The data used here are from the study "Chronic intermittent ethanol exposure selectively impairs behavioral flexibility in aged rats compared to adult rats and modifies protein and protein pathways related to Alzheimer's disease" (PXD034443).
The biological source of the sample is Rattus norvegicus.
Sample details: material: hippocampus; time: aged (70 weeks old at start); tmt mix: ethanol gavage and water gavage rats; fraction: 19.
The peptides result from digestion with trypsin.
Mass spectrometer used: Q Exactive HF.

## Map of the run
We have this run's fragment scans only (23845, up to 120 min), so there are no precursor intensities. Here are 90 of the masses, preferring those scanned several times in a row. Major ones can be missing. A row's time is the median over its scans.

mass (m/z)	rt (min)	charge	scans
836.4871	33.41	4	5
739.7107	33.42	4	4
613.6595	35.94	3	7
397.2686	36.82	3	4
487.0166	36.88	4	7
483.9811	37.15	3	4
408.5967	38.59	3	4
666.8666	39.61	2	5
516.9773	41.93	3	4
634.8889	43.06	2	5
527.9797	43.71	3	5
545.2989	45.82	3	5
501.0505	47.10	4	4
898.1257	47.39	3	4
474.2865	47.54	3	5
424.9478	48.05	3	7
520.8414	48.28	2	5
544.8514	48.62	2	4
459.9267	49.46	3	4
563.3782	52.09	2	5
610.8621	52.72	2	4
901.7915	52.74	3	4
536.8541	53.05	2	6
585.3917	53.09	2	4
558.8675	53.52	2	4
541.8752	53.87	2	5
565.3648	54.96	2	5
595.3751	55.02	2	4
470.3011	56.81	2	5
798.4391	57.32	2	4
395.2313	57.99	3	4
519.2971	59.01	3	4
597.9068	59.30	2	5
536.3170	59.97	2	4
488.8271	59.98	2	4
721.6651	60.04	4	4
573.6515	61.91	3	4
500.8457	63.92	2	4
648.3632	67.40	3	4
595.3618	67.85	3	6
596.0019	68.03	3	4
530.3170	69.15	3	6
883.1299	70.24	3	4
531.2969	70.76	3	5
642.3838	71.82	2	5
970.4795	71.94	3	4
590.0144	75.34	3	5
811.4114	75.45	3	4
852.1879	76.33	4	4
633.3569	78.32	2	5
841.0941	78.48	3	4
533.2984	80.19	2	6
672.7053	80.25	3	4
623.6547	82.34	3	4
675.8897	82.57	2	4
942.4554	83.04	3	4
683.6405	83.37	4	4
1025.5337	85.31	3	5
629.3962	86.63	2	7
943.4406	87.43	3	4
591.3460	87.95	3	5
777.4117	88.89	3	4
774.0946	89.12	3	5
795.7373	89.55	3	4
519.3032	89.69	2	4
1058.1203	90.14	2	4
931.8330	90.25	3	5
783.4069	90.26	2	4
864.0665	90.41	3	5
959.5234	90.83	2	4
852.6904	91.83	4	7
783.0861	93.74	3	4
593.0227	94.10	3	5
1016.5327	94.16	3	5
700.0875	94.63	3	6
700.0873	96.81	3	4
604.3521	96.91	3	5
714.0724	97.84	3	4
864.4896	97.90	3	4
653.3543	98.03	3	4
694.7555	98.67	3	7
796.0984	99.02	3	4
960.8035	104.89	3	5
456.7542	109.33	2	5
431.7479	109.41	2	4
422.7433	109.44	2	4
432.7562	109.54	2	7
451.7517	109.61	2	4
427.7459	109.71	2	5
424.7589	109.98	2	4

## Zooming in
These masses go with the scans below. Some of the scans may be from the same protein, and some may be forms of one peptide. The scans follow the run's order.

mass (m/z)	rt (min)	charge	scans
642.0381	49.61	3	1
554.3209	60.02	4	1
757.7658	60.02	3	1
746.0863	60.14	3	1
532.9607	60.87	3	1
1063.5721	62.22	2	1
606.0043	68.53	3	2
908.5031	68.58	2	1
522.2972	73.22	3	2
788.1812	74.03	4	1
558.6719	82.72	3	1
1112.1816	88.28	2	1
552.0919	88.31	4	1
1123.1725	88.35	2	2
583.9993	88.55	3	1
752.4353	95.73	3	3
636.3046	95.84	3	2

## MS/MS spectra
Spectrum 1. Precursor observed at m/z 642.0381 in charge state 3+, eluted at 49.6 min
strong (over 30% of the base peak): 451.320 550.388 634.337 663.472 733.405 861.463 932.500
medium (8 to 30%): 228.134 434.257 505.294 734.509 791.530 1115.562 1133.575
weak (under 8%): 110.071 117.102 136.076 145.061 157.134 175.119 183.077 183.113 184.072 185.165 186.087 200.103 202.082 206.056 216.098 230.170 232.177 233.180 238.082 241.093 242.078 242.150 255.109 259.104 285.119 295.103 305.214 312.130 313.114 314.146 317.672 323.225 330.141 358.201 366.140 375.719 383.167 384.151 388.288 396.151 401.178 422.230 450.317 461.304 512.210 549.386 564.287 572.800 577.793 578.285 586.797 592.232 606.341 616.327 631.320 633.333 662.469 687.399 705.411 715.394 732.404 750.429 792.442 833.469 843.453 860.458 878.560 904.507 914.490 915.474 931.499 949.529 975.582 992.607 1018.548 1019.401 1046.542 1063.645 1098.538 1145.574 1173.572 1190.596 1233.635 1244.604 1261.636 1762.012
First choice: [+304.2071]-EAEVQANSGAIVK[+304.2071] - 99%
Source protein: Spectrin alpha chain, non-erythrocytic 1 (Sptan1, P16086)
Annotation: 145.06 -> int. SG | 184.07 -> int. NS-H2O | 186.09 -> int. AN | 200.10 -> int. QA | 202.08 -> int. NS | 216.10 -> int. SGA | 228.13 -> int. VQ | 241.09 -> int. NSG-H2O | 242.15 -> int. GAI | 259.10 -> int. NSG | 305.21 -> whole tag | 314.15 -> int. QAN | 330.14 -> int. ANSG | 401.18 -> int. QANS | 434.26 -> b(1) | 451.32 -> y(1) | 505.29 -> b(2) | 550.39 -> y(2) | 606.34 -> a(3) | 616.33 -> b(3)-H2O | 634.34 -> b(3) | 663.47 -> y(3) | 705.41 -> a(4) | 715.39 -> b(4)-H2O | 733.41 -> b(4) | 734.51 -> y(4) | 791.53 -> y(5) | 833.47 -> a(5) | 843.45 -> b(5)-H2O | 861.46 -> b(5) | 878.56 -> y(6) | 904.51 -> a(6) | 914.49 -> b(6)-H2O | 915.47 -> b(6)-NH3 | 932.50 -> b(6) | 975.58 -> y(7)-NH3 | 992.61 -> y(7) | 1018.55 -> a(7) | 1046.54 -> b(7) | 1063.65 -> y(8) | 1115.56 -> b(8)-H2O | 1133.58 -> b(8) | 1173.57 -> b(9)-NH3 | 1190.60 -> b(9) | 1233.64 -> a(10) | 1244.60 -> b(10)-NH3 | 1261.64 -> b(10)

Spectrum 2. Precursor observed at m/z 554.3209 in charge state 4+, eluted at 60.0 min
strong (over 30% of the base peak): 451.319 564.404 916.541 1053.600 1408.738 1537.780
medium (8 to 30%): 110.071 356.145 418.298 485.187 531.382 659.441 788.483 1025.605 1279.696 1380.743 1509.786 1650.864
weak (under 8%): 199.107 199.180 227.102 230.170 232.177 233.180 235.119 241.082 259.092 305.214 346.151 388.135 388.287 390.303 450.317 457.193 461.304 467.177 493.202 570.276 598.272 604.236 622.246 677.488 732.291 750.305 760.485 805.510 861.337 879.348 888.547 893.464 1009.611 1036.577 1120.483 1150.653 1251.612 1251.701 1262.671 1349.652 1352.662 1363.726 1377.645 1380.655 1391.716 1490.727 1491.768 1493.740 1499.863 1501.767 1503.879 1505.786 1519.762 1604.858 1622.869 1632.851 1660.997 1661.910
First choice: [+304.2071]-LIQEQHPEEELIK[+304.2071] - 99%
Source protein: Spectrin alpha chain, non-erythrocytic 1 (Sptan1, P16086)
Annotation: 110.07 -> imm(H) | 199.11 -> int. PE-CO | 227.10 -> int. PE | 235.12 -> int. HP | 241.08 -> int. EE-H2O | 259.09 -> int. EE | 305.21 -> whole tag | 356.15 -> int. PEE | 388.14 -> int. EEE | 390.30 -> a(1) | 418.30 -> b(1) | 451.32 -> y(1) | 485.19 -> int. PEEE | 493.20 -> int. HPEE | 531.38 -> b(2) | 564.40 -> y(2) | 598.27 -> int. PEEEL | 659.44 -> b(3) | 677.49 -> y(3) | 760.49 -> a(4) | 788.48 -> b(4) | 888.55 -> a(5) | 916.54 -> b(5) | 1025.61 -> a(6) | 1036.58 -> b(6)-NH3 | 1053.60 -> b(6) | 1150.65 -> b(7) | 1251.70 -> a(8) | 1262.67 -> b(8)-NH3 | 1279.70 -> b(8) | 1380.74 -> a(9) | 1391.72 -> b(9)-NH3 | 1408.74 -> b(9) | 1509.79 -> a(10) | 1519.76 -> b(10)-H2O | 1537.78 -> b(10) | 1622.87 -> a(11) | 1632.85 -> b(11)-H2O | 1650.86 -> b(11)

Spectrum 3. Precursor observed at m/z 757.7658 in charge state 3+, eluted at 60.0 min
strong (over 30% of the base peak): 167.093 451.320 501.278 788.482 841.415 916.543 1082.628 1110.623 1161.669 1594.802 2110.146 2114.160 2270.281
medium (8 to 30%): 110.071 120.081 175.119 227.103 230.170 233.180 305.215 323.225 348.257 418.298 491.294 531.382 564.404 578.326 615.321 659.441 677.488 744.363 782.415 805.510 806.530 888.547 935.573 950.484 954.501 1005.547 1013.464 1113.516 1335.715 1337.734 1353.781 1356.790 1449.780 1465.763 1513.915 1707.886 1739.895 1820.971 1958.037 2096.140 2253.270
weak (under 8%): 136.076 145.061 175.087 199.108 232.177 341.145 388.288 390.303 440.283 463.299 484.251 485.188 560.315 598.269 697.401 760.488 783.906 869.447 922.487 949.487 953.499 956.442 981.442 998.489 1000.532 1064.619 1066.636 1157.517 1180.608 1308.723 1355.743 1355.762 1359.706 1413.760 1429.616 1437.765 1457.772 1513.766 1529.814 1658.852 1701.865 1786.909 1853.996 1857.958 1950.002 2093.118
Compared with scan 2, this peptide measures about 57.02 Da heavier. Recurring here: that scan's b(1), b(2), b(3), b(4), b(5), y(1), y(2) and y(3). Moved by the same mass: that scan's b(6) to 1110.62, b(9) to 1465.76, b(10) to 1594.80, b(11) to 1707.89.
First choice: [+304.2071]-LIQEQH[+57.0215]PEEELIK[+304.2071] - 90%
Source protein: Spectrin alpha chain, non-erythrocytic 1 (Sptan1, P16086)
Annotation: 110.07 -> imm(H) | 305.22 -> whole tag | 390.30 -> a(1) | 418.30 -> b(1) | 451.32 -> y(1) | 485.19 -> int. PEEE | 531.38 -> b(2) | 564.40 -> y(2) | 598.27 -> int. PEEEL | 659.44 -> b(3) | 677.49 -> y(3) | 760.49 -> a(4) | 788.48 -> b(4) | 806.53 -> y(4) | 888.55 -> a(5) | 916.54 -> b(5) | 935.57 -> y(5) | 1064.62 -> y(6) | 1082.63 -> a(6) | 1110.62 -> b(6) | 1161.67 -> y(7) | 1337.73 -> y(8)-H2O | 1355.74 -> y(8) | 1437.77 -> a(9) | 1465.76 -> b(9) | 1594.80 -> b(10) | 1707.89 -> b(11) | 1820.97 -> b(12) | 1854.00 -> y(12)

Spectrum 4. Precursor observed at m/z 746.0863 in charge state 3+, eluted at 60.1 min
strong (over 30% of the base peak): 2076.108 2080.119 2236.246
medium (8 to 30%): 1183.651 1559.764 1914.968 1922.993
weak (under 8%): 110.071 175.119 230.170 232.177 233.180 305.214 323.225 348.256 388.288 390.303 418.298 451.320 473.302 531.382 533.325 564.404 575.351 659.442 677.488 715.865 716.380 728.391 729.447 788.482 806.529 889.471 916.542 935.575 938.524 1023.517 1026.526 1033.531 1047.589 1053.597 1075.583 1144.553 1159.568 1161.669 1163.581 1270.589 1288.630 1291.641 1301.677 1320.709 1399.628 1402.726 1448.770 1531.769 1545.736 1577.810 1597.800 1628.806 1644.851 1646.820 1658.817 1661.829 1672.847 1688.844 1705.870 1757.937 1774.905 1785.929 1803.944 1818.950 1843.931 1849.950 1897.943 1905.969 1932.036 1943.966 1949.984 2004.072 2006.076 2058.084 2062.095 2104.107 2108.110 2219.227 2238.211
Against scan 2, this peptide measures about 21.98 Da heavier. The peaks in common include scan 2's b(2), b(3), b(4), b(5), b(6), y(1), y(2) and y(3). Shifted by that mass: that scan's b(8) to 1301.68, b(10) to 1559.76, b(11) to 1672.85.
First choice: [+304.2071]-LIQEQHPEEELIK[+304.2071] and a sodium ion in place of a proton (+21.982 Da), position not fixed by the fragments - 90%
Source protein: Spectrin alpha chain, non-erythrocytic 1 (Sptan1, P16086)
Annotation: 110.07 -> imm(H) | 305.21 -> whole tag | 390.30 -> a(1) | 418.30 -> b(1) | 451.32 -> y(1) | 531.38 -> b(2) | 564.40 -> y(2) | 659.44 -> b(3) | 677.49 -> y(3) | 715.87 -> b(9)²⁺ | 716.38 -> y(9)-NH3²⁺ | 788.48 -> b(4) | 806.53 -> y(4) | 916.54 -> b(5) | 935.58 -> y(5) | 1053.60 -> b(6) | 1183.65 -> y(7) | 1301.68 -> b(8) | 1320.71 -> y(8) | 1448.77 -> y(9) | 1531.77 -> a(10) | 1559.76 -> b(10) | 1577.81 -> y(10) | 1644.85 -> a(11) | 1672.85 -> b(11) | 1688.84 -> y(11)-NH3 | 1705.87 -> y(11) | 1757.94 -> a(12) | 1785.93 -> b(12) | 1818.95 -> y(12) | 2236.25 -> precursor

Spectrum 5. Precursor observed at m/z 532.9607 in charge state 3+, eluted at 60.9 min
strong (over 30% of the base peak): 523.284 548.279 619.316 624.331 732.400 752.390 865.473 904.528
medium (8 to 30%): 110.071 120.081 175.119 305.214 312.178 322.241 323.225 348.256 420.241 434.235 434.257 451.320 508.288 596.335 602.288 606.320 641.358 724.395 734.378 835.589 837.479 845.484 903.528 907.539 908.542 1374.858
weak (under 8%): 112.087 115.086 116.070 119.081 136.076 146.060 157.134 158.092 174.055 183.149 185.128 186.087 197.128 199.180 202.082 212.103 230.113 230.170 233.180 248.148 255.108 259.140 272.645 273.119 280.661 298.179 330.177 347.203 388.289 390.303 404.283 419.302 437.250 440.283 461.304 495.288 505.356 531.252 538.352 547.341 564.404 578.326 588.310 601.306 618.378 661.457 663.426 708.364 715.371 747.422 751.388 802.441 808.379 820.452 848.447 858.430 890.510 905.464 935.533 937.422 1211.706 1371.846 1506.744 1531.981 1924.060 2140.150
First choice: [+304.2071]-W[+31.9898]TQLLANSATR - 90%
Source protein: Spectrin alpha chain, non-erythrocytic 1 (Sptan1, P16086)
Annotation: 112.09 -> imm(R-NH3) | 157.13 -> int. LA-CO | 158.09 -> y(1)-NH3 | 175.12 -> y(1) | 185.13 -> int. LA | 186.09 -> int. AN | 202.08 -> int. NS | 212.10 -> int. TQ-H2O | 230.11 -> int. TQ | 255.11 -> int. ANS-H2O | 259.14 -> y(2)-NH3 | 273.12 -> int. ANS | 305.21 -> whole tag | 330.18 -> y(3)-NH3 | 347.20 -> y(3) | 434.24 -> y(4) | 495.29 -> a(1) | 523.28 -> b(1) | 531.25 -> y(5)-NH3 | 548.28 -> y(5) | 596.34 -> a(2) | 601.31 -> y(6)-H2O | 602.29 -> y(6)-NH3 | 606.32 -> b(2)-H2O | 619.32 -> y(6) | 624.33 -> b(2) | 715.37 -> y(7)-NH3 | 724.40 -> a(3) | 732.40 -> y(7) | 734.38 -> b(3)-H2O | 752.39 -> b(3) | 837.48 -> a(4) | 845.48 -> y(8) | 848.45 -> b(4)-NH3 | 865.47 -> b(4)

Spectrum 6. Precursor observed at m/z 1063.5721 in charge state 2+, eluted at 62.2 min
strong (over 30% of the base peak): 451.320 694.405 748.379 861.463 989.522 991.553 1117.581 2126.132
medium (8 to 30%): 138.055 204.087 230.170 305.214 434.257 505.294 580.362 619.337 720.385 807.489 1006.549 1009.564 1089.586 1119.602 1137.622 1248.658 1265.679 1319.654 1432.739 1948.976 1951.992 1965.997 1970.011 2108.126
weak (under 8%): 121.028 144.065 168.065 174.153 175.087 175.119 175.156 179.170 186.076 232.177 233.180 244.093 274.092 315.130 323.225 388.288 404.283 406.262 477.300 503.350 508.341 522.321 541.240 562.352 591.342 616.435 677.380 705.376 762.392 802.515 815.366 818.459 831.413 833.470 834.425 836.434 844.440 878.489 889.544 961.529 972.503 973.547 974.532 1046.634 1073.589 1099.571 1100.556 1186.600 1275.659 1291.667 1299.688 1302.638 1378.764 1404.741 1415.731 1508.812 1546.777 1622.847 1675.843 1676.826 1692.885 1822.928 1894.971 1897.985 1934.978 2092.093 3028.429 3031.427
First choice: [+304.2071]-EANELQQW[+15.9949]INEK[+304.2071] - 90%
Source protein: Spectrin alpha chain, non-erythrocytic 1 (Sptan1, P16086)
Annotation: 244.09 -> int. NE | 305.21 -> whole tag | 315.13 -> int. ANE | 406.26 -> a(1) | 434.26 -> b(1) | 451.32 -> y(1) | 477.30 -> a(2) | 505.29 -> b(2) | 562.35 -> y(2)-H2O | 580.36 -> y(2) | 591.34 -> a(3) | 619.34 -> b(3) | 677.38 -> y(3)-NH3 | 694.41 -> y(3) | 720.39 -> a(4) | 748.38 -> b(4) | 807.49 -> y(4) | 833.47 -> a(5) | 844.44 -> b(5)-NH3 | 861.46 -> b(5) | 961.53 -> a(6) | 972.50 -> b(6)-NH3 | 989.52 -> b(6) | 991.55 -> y(5)-H2O | 1009.56 -> y(5) | 1089.59 -> a(7) | 1099.57 -> b(7)-H2O | 1100.56 -> b(7)-NH3 | 1117.58 -> b(7) | 1119.60 -> y(6)-H2O | 1137.62 -> y(6) | 1248.66 -> y(7)-NH3 | 1265.68 -> y(7) | 1291.67 -> a(8) | 1302.64 -> b(8)-NH3 | 1319.65 -> b(8) | 1378.76 -> y(8) | 1404.74 -> a(9) | 1432.74 -> b(9) | 1546.78 -> b(10) | 1692.89 -> y(11) | 2126.13 -> precursor

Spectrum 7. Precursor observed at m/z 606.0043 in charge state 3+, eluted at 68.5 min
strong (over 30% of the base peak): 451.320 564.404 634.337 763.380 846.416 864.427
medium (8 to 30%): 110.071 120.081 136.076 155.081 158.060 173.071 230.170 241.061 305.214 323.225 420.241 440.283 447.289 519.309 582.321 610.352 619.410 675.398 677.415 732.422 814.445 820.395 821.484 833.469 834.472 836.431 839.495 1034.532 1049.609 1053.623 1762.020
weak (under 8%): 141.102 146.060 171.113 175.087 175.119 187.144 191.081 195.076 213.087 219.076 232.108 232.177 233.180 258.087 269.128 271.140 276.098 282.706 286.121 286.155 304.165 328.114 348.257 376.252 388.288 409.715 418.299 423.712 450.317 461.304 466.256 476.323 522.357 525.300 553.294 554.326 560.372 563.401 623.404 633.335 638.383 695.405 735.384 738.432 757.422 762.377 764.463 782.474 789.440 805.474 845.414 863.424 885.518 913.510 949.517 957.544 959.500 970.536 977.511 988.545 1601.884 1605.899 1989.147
First choice: [+304.2071]-DVDETIGW[+31.9898]IK[+304.2071] - 90%
Source protein: Spectrin alpha chain, non-erythrocytic 1 (Sptan1, P16086)
Annotation: 171.11 -> int. IG | 276.10 -> int. GW[+31.9898] | 282.71 -> y(2)²⁺ | 305.21 -> whole tag | 420.24 -> b(1) | 451.32 -> y(1) | 466.26 -> y(9)³⁺ | 519.31 -> b(2) | 564.40 -> y(2) | 634.34 -> b(3) | 735.38 -> a(4) | 763.38 -> b(4) | 764.46 -> y(3)-H2O | 782.47 -> y(3) | 821.48 -> y(4)-H2O | 836.43 -> a(5) | 839.50 -> y(4) | 846.42 -> b(5)-H2O | 864.43 -> b(5) | 949.52 -> a(6) | 959.50 -> b(6)-H2O | 977.51 -> b(6) | 1034.53 -> b(7) | 1053.62 -> y(6)

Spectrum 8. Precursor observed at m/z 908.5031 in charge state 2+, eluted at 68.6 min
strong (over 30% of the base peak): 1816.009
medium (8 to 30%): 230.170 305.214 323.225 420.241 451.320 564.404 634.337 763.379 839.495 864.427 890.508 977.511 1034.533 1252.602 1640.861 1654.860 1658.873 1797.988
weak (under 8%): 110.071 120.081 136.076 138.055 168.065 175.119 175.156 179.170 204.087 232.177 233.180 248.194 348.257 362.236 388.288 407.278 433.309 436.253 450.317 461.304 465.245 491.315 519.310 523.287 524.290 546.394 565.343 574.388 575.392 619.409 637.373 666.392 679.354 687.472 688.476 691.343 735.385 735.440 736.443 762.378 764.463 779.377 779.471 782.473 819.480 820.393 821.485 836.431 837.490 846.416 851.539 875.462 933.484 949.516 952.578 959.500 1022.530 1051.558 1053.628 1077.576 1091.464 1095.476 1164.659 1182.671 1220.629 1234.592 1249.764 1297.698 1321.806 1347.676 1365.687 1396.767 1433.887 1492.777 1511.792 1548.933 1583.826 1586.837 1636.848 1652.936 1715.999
Same neutral mass as scan 7, at another charge and at about the same time. Recurring here: scan 7's b(5), b(6), b(7), y(1), y(2), y(3), y(4) and y(6).
First choice: [+304.2071]-DVDETIGW[+31.9898]IK[+304.2071] - 90%
Source protein: Spectrin alpha chain, non-erythrocytic 1 (Sptan1, P16086)
Annotation: 305.21 -> whole tag | 420.24 -> b(1) | 433.31 -> y(1)-H2O | 451.32 -> y(1) | 491.32 -> a(2) | 519.31 -> b(2) | 546.39 -> y(2)-H2O | 564.40 -> y(2) | 634.34 -> b(3) | 735.39 -> a(4) | 763.38 -> b(4) | 764.46 -> y(3)-H2O | 782.47 -> y(3) | 821.49 -> y(4)-H2O | 836.43 -> a(5) | 839.50 -> y(4) | 846.42 -> b(5)-H2O | 864.43 -> b(5) | 949.52 -> a(6) | 952.58 -> y(5) | 959.50 -> b(6)-H2O | 977.51 -> b(6) | 1034.53 -> b(7) | 1053.63 -> y(6) | 1164.66 -> y(7)-H2O | 1182.67 -> y(7) | 1234.59 -> b(8)-H2O | 1252.60 -> b(8) | 1297.70 -> y(8) | 1347.68 -> b(9)-H2O | 1365.69 -> b(9) | 1396.77 -> y(9) | 1816.01 -> precursor

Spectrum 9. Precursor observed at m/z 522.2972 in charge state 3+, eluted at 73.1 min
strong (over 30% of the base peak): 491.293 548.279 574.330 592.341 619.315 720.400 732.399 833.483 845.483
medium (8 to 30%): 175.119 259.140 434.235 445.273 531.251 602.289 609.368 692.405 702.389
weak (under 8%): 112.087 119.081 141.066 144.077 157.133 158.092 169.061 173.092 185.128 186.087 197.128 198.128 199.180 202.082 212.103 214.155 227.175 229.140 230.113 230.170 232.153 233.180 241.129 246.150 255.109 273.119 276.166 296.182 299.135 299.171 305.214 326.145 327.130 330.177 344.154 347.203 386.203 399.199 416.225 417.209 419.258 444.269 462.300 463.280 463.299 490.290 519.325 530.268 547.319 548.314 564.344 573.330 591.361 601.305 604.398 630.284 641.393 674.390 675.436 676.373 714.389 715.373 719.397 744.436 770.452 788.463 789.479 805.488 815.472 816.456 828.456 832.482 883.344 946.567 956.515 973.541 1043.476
Relative to scan 5, this peptide measures about 31.99 Da lighter. Shared peaks include that scan's y(1), y(3), y(4), y(5), y(6), y(7) and y(8). Moved by the same mass: that scan's b(1) to 491.29, b(2) to 592.34, b(3) to 720.40, b(4) to 833.48.
First choice: [+304.2071]-WTQLLANSATR - 99%
Source protein: Spectrin alpha chain, non-erythrocytic 1 (Sptan1, P16086)
Annotation: 112.09 -> imm(R-NH3) | 157.13 -> int. LA-CO | 158.09 -> y(1)-NH3 | 173.09 -> int. AT | 175.12 -> y(1) | 185.13 -> int. LA | 186.09 -> int. AN | 199.18 -> int. LL-CO | 202.08 -> int. NS | 212.10 -> int. TQ-H2O | 227.18 -> int. LL | 230.11 -> int. TQ | 255.11 -> int. ANS-H2O | 259.14 -> y(2)-NH3 | 273.12 -> int. ANS | 276.17 -> y(2) | 299.17 -> int. LAN | 305.21 -> whole tag | 330.18 -> y(3)-NH3 | 344.15 -> int. ANSA | 347.20 -> y(3) | 386.20 -> int. LANS | 416.23 -> y(4)-H2O | 417.21 -> y(4)-NH3 | 434.24 -> y(4) | 463.30 -> a(1) | 491.29 -> b(1) | 530.27 -> y(5)-H2O | 531.25 -> y(5)-NH3 | 548.28 -> y(5) | 564.34 -> a(2) | 574.33 -> b(2)-H2O | 592.34 -> b(2) | 601.31 -> y(6)-H2O | 602.29 -> y(6)-NH3 | 619.32 -> y(6) | 692.41 -> a(3) | 702.39 -> b(3)-H2O | 714.39 -> y(7)-H2O | 715.37 -> y(7)-NH3 | 720.40 -> b(3) | 732.40 -> y(7) | 805.49 -> a(4) | 815.47 -> b(4)-H2O | 816.46 -> b(4)-NH3 | 828.46 -> y(8)-NH3 | 833.48 -> b(4) | 845.48 -> y(8) | 946.57 -> b(5) | 956.52 -> y(9)-NH3 | 973.54 -> y(9)

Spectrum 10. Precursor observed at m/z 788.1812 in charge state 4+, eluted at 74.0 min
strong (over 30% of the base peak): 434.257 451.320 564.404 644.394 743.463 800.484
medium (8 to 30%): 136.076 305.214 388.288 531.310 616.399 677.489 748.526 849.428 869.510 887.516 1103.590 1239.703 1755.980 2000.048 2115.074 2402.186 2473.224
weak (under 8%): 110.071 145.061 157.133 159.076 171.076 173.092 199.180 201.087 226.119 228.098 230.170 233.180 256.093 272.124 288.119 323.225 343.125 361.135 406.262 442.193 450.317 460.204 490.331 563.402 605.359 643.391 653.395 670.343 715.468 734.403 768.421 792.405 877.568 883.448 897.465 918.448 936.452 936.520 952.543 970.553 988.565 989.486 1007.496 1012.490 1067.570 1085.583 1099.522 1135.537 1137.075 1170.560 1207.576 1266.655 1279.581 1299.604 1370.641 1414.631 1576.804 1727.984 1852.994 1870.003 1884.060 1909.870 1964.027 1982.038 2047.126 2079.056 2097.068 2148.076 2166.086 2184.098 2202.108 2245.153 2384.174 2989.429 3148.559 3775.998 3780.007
First choice: [+304.2071]-EPIVGSTDYGK[+304.2071]DEDSAEALLK[+304.2071] - 99%
Source protein: Spectrin alpha chain, non-erythrocytic 1 (Sptan1, P16086)
Annotation: 136.08 -> imm(Y) | 145.06 -> int. GS | 159.08 -> int. SA | 173.09 -> int. AE-CO | 201.09 -> int. AE | 272.12 -> int. AEA | 288.12 -> int. SAE | 305.21 -> whole tag | 361.14 -> int. GSTD | 406.26 -> a(1) | 434.26 -> b(1) | 451.32 -> y(1) | 490.33 -> int. GK[+304.2071] | 531.31 -> b(2) | 564.40 -> y(2) | 605.36 -> int. GK[+304.2071]D | 616.40 -> a(3) | 644.39 -> b(3) | 653.40 -> int. YGK[+304.2071] | 677.49 -> y(3) | 715.47 -> a(4) | 734.40 -> int. GK[+304.2071]DE | 743.46 -> b(4) | 748.53 -> y(4) | 768.42 -> int. DYGK[+304.2071] | 792.41 -> int. K[+304.2071]DED | 800.48 -> b(5) | 869.51 -> b(6)-H2O | 877.57 -> y(5) | 887.52 -> b(6) | 970.55 -> b(7)-H2O | 988.57 -> b(7) | 1085.58 -> b(8)-H2O | 1103.59 -> b(8) | 1137.08 -> b(16)²⁺ | 1266.66 -> b(9) | 1727.98 -> a(11) | 1755.98 -> b(11) | 1852.99 -> b(12)-H2O | 1884.06 -> y(12) | 1982.04 -> b(13)-H2O | 2000.05 -> b(13) | 2047.13 -> y(13) | 2097.07 -> b(14)-H2O | 2115.07 -> b(14) | 2184.10 -> b(15)-H2O | 2202.11 -> b(15) | 2384.17 -> b(17)-H2O | 2402.19 -> b(17) | 2473.22 -> b(18)

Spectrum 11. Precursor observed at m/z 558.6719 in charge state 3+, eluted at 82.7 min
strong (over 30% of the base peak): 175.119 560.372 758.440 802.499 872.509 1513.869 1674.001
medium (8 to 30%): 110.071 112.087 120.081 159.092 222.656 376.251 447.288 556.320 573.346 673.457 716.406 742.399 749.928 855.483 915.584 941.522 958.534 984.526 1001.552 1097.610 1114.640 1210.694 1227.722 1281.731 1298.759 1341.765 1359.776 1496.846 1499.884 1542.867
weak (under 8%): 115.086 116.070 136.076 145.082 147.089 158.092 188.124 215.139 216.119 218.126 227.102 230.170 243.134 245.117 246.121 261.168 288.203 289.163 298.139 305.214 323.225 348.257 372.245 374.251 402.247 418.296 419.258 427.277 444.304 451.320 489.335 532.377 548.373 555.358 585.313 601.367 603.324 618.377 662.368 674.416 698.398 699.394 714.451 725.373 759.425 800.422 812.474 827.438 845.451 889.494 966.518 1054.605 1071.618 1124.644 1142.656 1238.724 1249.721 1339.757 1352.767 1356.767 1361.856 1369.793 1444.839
First choice: [+304.2071]-AALLELWELRR - 99%
Source protein: Spectrin alpha chain, non-erythrocytic 1 (Sptan1, P16086)
Annotation: 112.09 -> imm(R-NH3) | 158.09 -> y(1)-NH3 | 159.09 -> imm(W) | 175.12 -> y(1) | 215.14 -> int. LE-CO | 222.66 -> y(3)²⁺ | 243.13 -> int. LE | 305.21 -> whole tag | 348.26 -> a(1) | 376.25 -> b(1) | 427.28 -> y(3)-NH3 | 444.30 -> y(3) | 447.29 -> b(2) | 532.38 -> a(3) | 556.32 -> y(4)-NH3 | 560.37 -> b(3) | 573.35 -> y(4) | 585.31 -> int. WELR | 673.46 -> b(4) | 742.40 -> y(5)-NH3 | 759.43 -> y(5) | 802.50 -> b(5) | 855.48 -> y(6)-NH3 | 872.51 -> y(6) | 915.58 -> b(6) | 984.53 -> y(7)-NH3 | 1001.55 -> y(7) | 1097.61 -> y(8)-NH3 | 1114.64 -> y(8) | 1210.69 -> y(9)-NH3 | 1227.72 -> y(9) | 1281.73 -> y(10)-NH3 | 1298.76 -> y(10) | 1499.88 -> b(10) | 1674.00 -> precursor

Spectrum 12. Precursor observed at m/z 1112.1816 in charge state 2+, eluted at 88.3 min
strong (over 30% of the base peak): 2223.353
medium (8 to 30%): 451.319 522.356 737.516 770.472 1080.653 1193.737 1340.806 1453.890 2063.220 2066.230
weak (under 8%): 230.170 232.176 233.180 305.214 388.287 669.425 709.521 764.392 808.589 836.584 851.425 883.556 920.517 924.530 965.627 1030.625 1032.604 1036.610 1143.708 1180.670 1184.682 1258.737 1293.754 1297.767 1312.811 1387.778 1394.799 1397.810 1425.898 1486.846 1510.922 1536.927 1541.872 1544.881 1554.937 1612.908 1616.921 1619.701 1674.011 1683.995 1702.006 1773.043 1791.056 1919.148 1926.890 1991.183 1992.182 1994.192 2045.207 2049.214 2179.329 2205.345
First choice: [+304.2071]-K[+304.2071]VEDLFLTFAK[+304.2071] - 99%
Source protein: Spectrin alpha chain, non-erythrocytic 1 (Sptan1, P16086)
Annotation: 305.21 -> whole tag | 451.32 -> y(1) | 522.36 -> y(2) | 669.43 -> y(3) | 709.52 -> a(1) | 737.52 -> b(1) | 770.47 -> y(4) | 808.59 -> a(2) | 836.58 -> b(2) | 883.56 -> y(5) | 965.63 -> b(3) | 1030.63 -> y(6) | 1080.65 -> b(4) | 1143.71 -> y(7) | 1193.74 -> b(5) | 1258.74 -> y(8) | 1312.81 -> a(6) | 1340.81 -> b(6) | 1387.78 -> y(9) | 1425.90 -> a(7) | 1453.89 -> b(7) | 1486.85 -> y(10) | 1536.93 -> b(8)-H2O | 1554.94 -> b(8) | 1674.01 -> a(9) | 1684.00 -> b(9)-H2O | 1702.01 -> b(9) | 1773.04 -> b(10) | 2223.35 -> precursor

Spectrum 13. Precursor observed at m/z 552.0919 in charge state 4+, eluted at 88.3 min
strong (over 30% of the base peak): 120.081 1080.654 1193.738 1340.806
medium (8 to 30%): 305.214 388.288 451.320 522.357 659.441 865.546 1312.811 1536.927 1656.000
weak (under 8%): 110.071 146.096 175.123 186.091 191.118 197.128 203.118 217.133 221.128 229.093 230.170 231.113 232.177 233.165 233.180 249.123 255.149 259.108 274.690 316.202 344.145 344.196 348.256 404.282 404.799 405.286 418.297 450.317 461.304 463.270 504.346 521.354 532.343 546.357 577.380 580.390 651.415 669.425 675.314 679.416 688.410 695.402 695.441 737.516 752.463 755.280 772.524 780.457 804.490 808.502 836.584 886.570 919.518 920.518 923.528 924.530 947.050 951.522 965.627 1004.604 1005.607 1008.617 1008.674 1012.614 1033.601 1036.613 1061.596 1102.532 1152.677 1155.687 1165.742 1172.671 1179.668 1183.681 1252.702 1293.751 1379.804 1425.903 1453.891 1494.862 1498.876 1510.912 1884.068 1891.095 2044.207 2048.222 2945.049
Compared with scan 12, this peptide measures about 18.01 Da lighter. Recurring here: that scan's b(3), b(4), b(5), b(6), b(7), y(1), y(2) and y(3). Shifted by that mass: scan 12's b(8) to 1536.93, y(4) to 752.46, y(5) to 865.55, y(6) to 1012.61.
First choice: [+304.2071]-K[+304.2071]VEDLFLT[-18.0106]FAK[+304.2071] - 90%
Source protein: Spectrin alpha chain, non-erythrocytic 1 (Sptan1, P16086)
Annotation: 120.08 -> imm(F) | 197.13 -> int. LT[-18.0106] | 203.12 -> int. T[-18.0106]F-CO | 231.11 -> int. T[-18.0106]F | 305.21 -> whole tag | 344.15 -> int. VED | 344.20 -> int. FLT[-18.0106] | 451.32 -> y(1) | 504.35 -> y(2)-H2O | 522.36 -> y(2) | 651.42 -> y(3)-H2O | 669.43 -> y(3) | 737.52 -> b(1) | 752.46 -> y(4) | 836.58 -> b(2) | 865.55 -> y(5) | 965.63 -> b(3) | 1012.61 -> y(6) | 1080.65 -> b(4) | 1165.74 -> a(5) | 1193.74 -> b(5) | 1312.81 -> a(6) | 1340.81 -> b(6) | 1425.90 -> a(7) | 1453.89 -> b(7) | 1536.93 -> b(8)

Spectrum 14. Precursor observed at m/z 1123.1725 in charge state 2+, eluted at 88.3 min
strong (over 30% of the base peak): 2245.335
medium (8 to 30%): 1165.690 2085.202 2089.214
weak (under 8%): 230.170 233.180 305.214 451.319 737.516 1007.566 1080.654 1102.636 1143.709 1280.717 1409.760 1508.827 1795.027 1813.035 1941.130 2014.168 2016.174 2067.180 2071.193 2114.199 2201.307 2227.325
First choice: [+304.2071]-K[+304.2071]VEDLFLTFAK[+304.2071], carrying a sodium ion in place of a proton (+21.982 Da) at an undetermined site - 40%
Source protein: Spectrin alpha chain, non-erythrocytic 1 (Sptan1, P16086), if the peptide is right
Annotation: 305.21 -> whole tag | 451.32 -> y(1) | 737.52 -> b(1) | 1102.64 -> b(4) | 1143.71 -> y(7) | 1280.72 -> y(8) | 1409.76 -> y(9) | 1508.83 -> y(10) | 1795.03 -> b(10) | 2245.34 -> precursor

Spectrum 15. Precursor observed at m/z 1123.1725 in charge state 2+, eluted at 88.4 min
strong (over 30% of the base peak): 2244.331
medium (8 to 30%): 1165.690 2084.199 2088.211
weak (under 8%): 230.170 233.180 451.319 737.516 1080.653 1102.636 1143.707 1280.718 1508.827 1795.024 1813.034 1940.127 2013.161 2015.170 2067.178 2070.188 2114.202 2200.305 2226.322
First choice: [+304.2071]-K[+304.2071]VEDLFLTFAK[+304.2071] with a sodium ion in place of a proton (+21.982 Da); the site is not settled - 40%
Source protein: Spectrin alpha chain, non-erythrocytic 1 (Sptan1, P16086), if the peptide is right
Annotation: 451.32 -> y(1) | 737.52 -> b(1) | 1102.64 -> b(4) | 1143.71 -> y(7) | 1280.72 -> y(8) | 1508.83 -> y(10) | 1795.02 -> b(10)

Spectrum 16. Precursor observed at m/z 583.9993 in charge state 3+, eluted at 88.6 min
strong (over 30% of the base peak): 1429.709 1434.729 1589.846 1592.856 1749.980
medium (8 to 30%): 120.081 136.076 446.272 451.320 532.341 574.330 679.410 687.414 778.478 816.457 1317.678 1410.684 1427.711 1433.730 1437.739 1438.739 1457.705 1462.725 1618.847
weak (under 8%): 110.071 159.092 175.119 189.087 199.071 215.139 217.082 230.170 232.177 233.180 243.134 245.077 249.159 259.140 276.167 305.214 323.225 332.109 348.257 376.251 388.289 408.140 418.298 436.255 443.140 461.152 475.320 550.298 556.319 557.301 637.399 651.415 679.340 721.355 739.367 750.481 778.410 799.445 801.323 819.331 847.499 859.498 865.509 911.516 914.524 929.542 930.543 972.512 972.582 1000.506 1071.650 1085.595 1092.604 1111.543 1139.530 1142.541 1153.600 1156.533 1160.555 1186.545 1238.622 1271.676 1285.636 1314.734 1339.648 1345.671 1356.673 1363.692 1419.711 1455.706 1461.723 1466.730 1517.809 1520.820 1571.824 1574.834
First choice: no reliable match

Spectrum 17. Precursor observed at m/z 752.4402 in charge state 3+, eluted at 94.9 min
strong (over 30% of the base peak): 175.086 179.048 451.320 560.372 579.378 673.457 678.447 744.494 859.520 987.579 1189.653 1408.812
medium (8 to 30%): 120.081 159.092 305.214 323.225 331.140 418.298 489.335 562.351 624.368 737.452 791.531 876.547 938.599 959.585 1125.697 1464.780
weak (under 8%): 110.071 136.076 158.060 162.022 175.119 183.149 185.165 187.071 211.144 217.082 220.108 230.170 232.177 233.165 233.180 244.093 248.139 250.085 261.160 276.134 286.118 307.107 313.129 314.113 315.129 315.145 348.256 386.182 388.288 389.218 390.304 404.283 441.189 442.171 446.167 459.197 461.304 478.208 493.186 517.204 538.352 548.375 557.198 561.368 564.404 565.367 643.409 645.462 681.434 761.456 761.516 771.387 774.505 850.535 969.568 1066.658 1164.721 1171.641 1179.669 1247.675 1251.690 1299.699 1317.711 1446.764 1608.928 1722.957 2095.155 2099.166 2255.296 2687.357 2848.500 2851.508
First choice: [+304.2071]-LAALADQW[+15.9949]QFLVQK[+304.2071] - 90%
Source protein: Spectrin alpha chain, non-erythrocytic 1 (Sptan1, P16086)
Annotation: 120.08 -> imm(F) | 159.09 -> imm(W) | 187.07 -> int. AD | 233.17 -> int. FL-CO | 244.09 -> int. DQ | 248.14 -> int. QF-CO | 261.16 -> int. FL | 276.13 -> int. QF | 305.21 -> whole tag | 315.13 -> int. ADQ | 331.14 -> int. QW[+15.9949] | 389.22 -> int. QFL | 390.30 -> a(1) | 418.30 -> b(1) | 446.17 -> int. DQW[+15.9949] | 451.32 -> y(1) | 459.20 -> int. QW[+15.9949]Q | 478.21 -> int. W[+15.9949]QF | 489.34 -> b(2) | 517.20 -> int. ADQW[+15.9949] | 560.37 -> b(3) | 561.37 -> y(2)-H2O | 562.35 -> y(2)-NH3 | 579.38 -> y(2) | 645.46 -> a(4) | 673.46 -> b(4) | 678.45 -> y(3) | 744.49 -> b(5) | 774.51 -> y(4)-NH3 | 791.53 -> y(4) | 859.52 -> b(6) | 938.60 -> y(5) | 959.59 -> a(7) | 969.57 -> b(7)-H2O | 987.58 -> b(7) | 1066.66 -> y(6) | 1171.64 -> b(8)-H2O | 1189.65 -> b(8) | 1299.70 -> b(9)-H2O | 1317.71 -> b(9) | 1446.76 -> b(10)-H2O | 1464.78 -> b(10) | 2255.30 -> precursor

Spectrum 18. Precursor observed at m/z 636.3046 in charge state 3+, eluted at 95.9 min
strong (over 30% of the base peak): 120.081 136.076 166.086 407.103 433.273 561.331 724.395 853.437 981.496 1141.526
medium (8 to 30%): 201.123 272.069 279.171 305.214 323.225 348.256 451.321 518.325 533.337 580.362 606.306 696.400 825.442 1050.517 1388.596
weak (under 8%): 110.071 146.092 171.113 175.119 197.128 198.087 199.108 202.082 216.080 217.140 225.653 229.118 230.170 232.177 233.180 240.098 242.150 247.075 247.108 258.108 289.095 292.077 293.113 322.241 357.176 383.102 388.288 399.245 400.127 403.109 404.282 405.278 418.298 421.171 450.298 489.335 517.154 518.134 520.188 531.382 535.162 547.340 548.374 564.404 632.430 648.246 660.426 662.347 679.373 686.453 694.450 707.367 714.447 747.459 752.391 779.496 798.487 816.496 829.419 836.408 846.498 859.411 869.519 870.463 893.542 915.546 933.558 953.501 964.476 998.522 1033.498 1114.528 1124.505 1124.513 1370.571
First choice: [+304.2071]-QQYEQC[+57.0215]MDLQLF - 99%
Source protein: Spectrin alpha chain, non-erythrocytic 1 (Sptan1, P16086)
Annotation: 120.08 -> imm(F) | 136.08 -> imm(Y) | 166.09 -> y(1) | 201.12 -> int. DL-CO | 229.12 -> int. DL | 240.10 -> int. EQ-H2O | 242.15 -> int. LQ | 247.08 -> int. MD | 258.11 -> int. EQ | 279.17 -> y(2) | 289.10 -> int. QC[+57.0215] | 292.08 -> int. C[+57.0215]M | 293.11 -> int. YE | 305.21 -> whole tag | 357.18 -> int. DLQ | 405.28 -> a(1) | 407.10 -> int. C[+57.0215]MD | 421.17 -> int. QYE | 433.27 -> b(1) | 520.19 -> int. C[+57.0215]MDL | 533.34 -> a(2) | 535.16 -> int. QC[+57.0215]MD | 561.33 -> b(2) | 696.40 -> a(3) | 707.37 -> b(3)-NH3 | 724.40 -> b(3) | 825.44 -> a(4) | 836.41 -> b(4)-NH3 | 853.44 -> b(4) | 953.50 -> a(5) | 964.48 -> b(5)-NH3 | 981.50 -> b(5) | 1124.51 -> b(6)-NH3 | 1141.53 -> b(6) | 1370.57 -> b(8)-NH3

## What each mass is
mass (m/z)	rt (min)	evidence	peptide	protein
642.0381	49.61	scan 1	[+304.2071]-EAEVQANSGAIVK[+304.2071]	Sptan1
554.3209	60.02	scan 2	[+304.2071]-LIQEQHPEEELIK[+304.2071]	Sptan1
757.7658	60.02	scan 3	[+304.2071]-LIQEQH[+57.0215]PEEELIK[+304.2071]	Sptan1
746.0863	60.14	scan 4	[+304.2071]-LIQEQHPEEELIK[+304.2071], carrying a sodium ion in place of a proton (+21.982 Da) at an undetermined site	Sptan1
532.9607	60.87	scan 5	[+304.2071]-W[+31.9898]TQLLANSATR	Sptan1
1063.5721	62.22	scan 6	[+304.2071]-EANELQQW[+15.9949]INEK[+304.2071]	Sptan1
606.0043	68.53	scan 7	[+304.2071]-DVDETIGW[+31.9898]IK[+304.2071]	Sptan1
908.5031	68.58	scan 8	[+304.2071]-DVDETIGW[+31.9898]IK[+304.2071]	Sptan1
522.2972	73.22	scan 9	[+304.2071]-WTQLLANSATR	Sptan1
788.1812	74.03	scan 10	[+304.2071]-EPIVGSTDYGK[+304.2071]DEDSAEALLK[+304.2071]	Sptan1
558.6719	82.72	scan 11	[+304.2071]-AALLELWELRR	Sptan1
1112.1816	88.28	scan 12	[+304.2071]-K[+304.2071]VEDLFLTFAK[+304.2071]	Sptan1
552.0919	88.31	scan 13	[+304.2071]-K[+304.2071]VEDLFLT[-18.0106]FAK[+304.2071]	Sptan1
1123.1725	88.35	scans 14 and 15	[+304.2071]-K[+304.2071]VEDLFLTFAK[+304.2071] with a sodium ion in place of a proton (+21.982 Da) (unlocalised) (only a guess)	Sptan1, if the peptide is right
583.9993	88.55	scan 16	no label	-
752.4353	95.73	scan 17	[+304.2071]-LAALADQW[+15.9949]QFLVQK[+304.2071]	Sptan1
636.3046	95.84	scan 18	[+304.2071]-QQYEQC[+57.0215]MDLQLF	Sptan1

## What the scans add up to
- Scans 1, 2, 3, 4, 5, 6, 7, 8, 9, 10, 11, 12, 13, 17 and 18: 10 peptides of Spectrin alpha chain, non-erythrocytic 1 (Sptan1, P16086). These scans cover residues 89-101, 215-227, 263-272, 450-472, 910-930, 1099-1110, 1633-1646, 2065-2075 and 2088-2098 of its 2472 residues. Scans 14 and 15 may belong here too.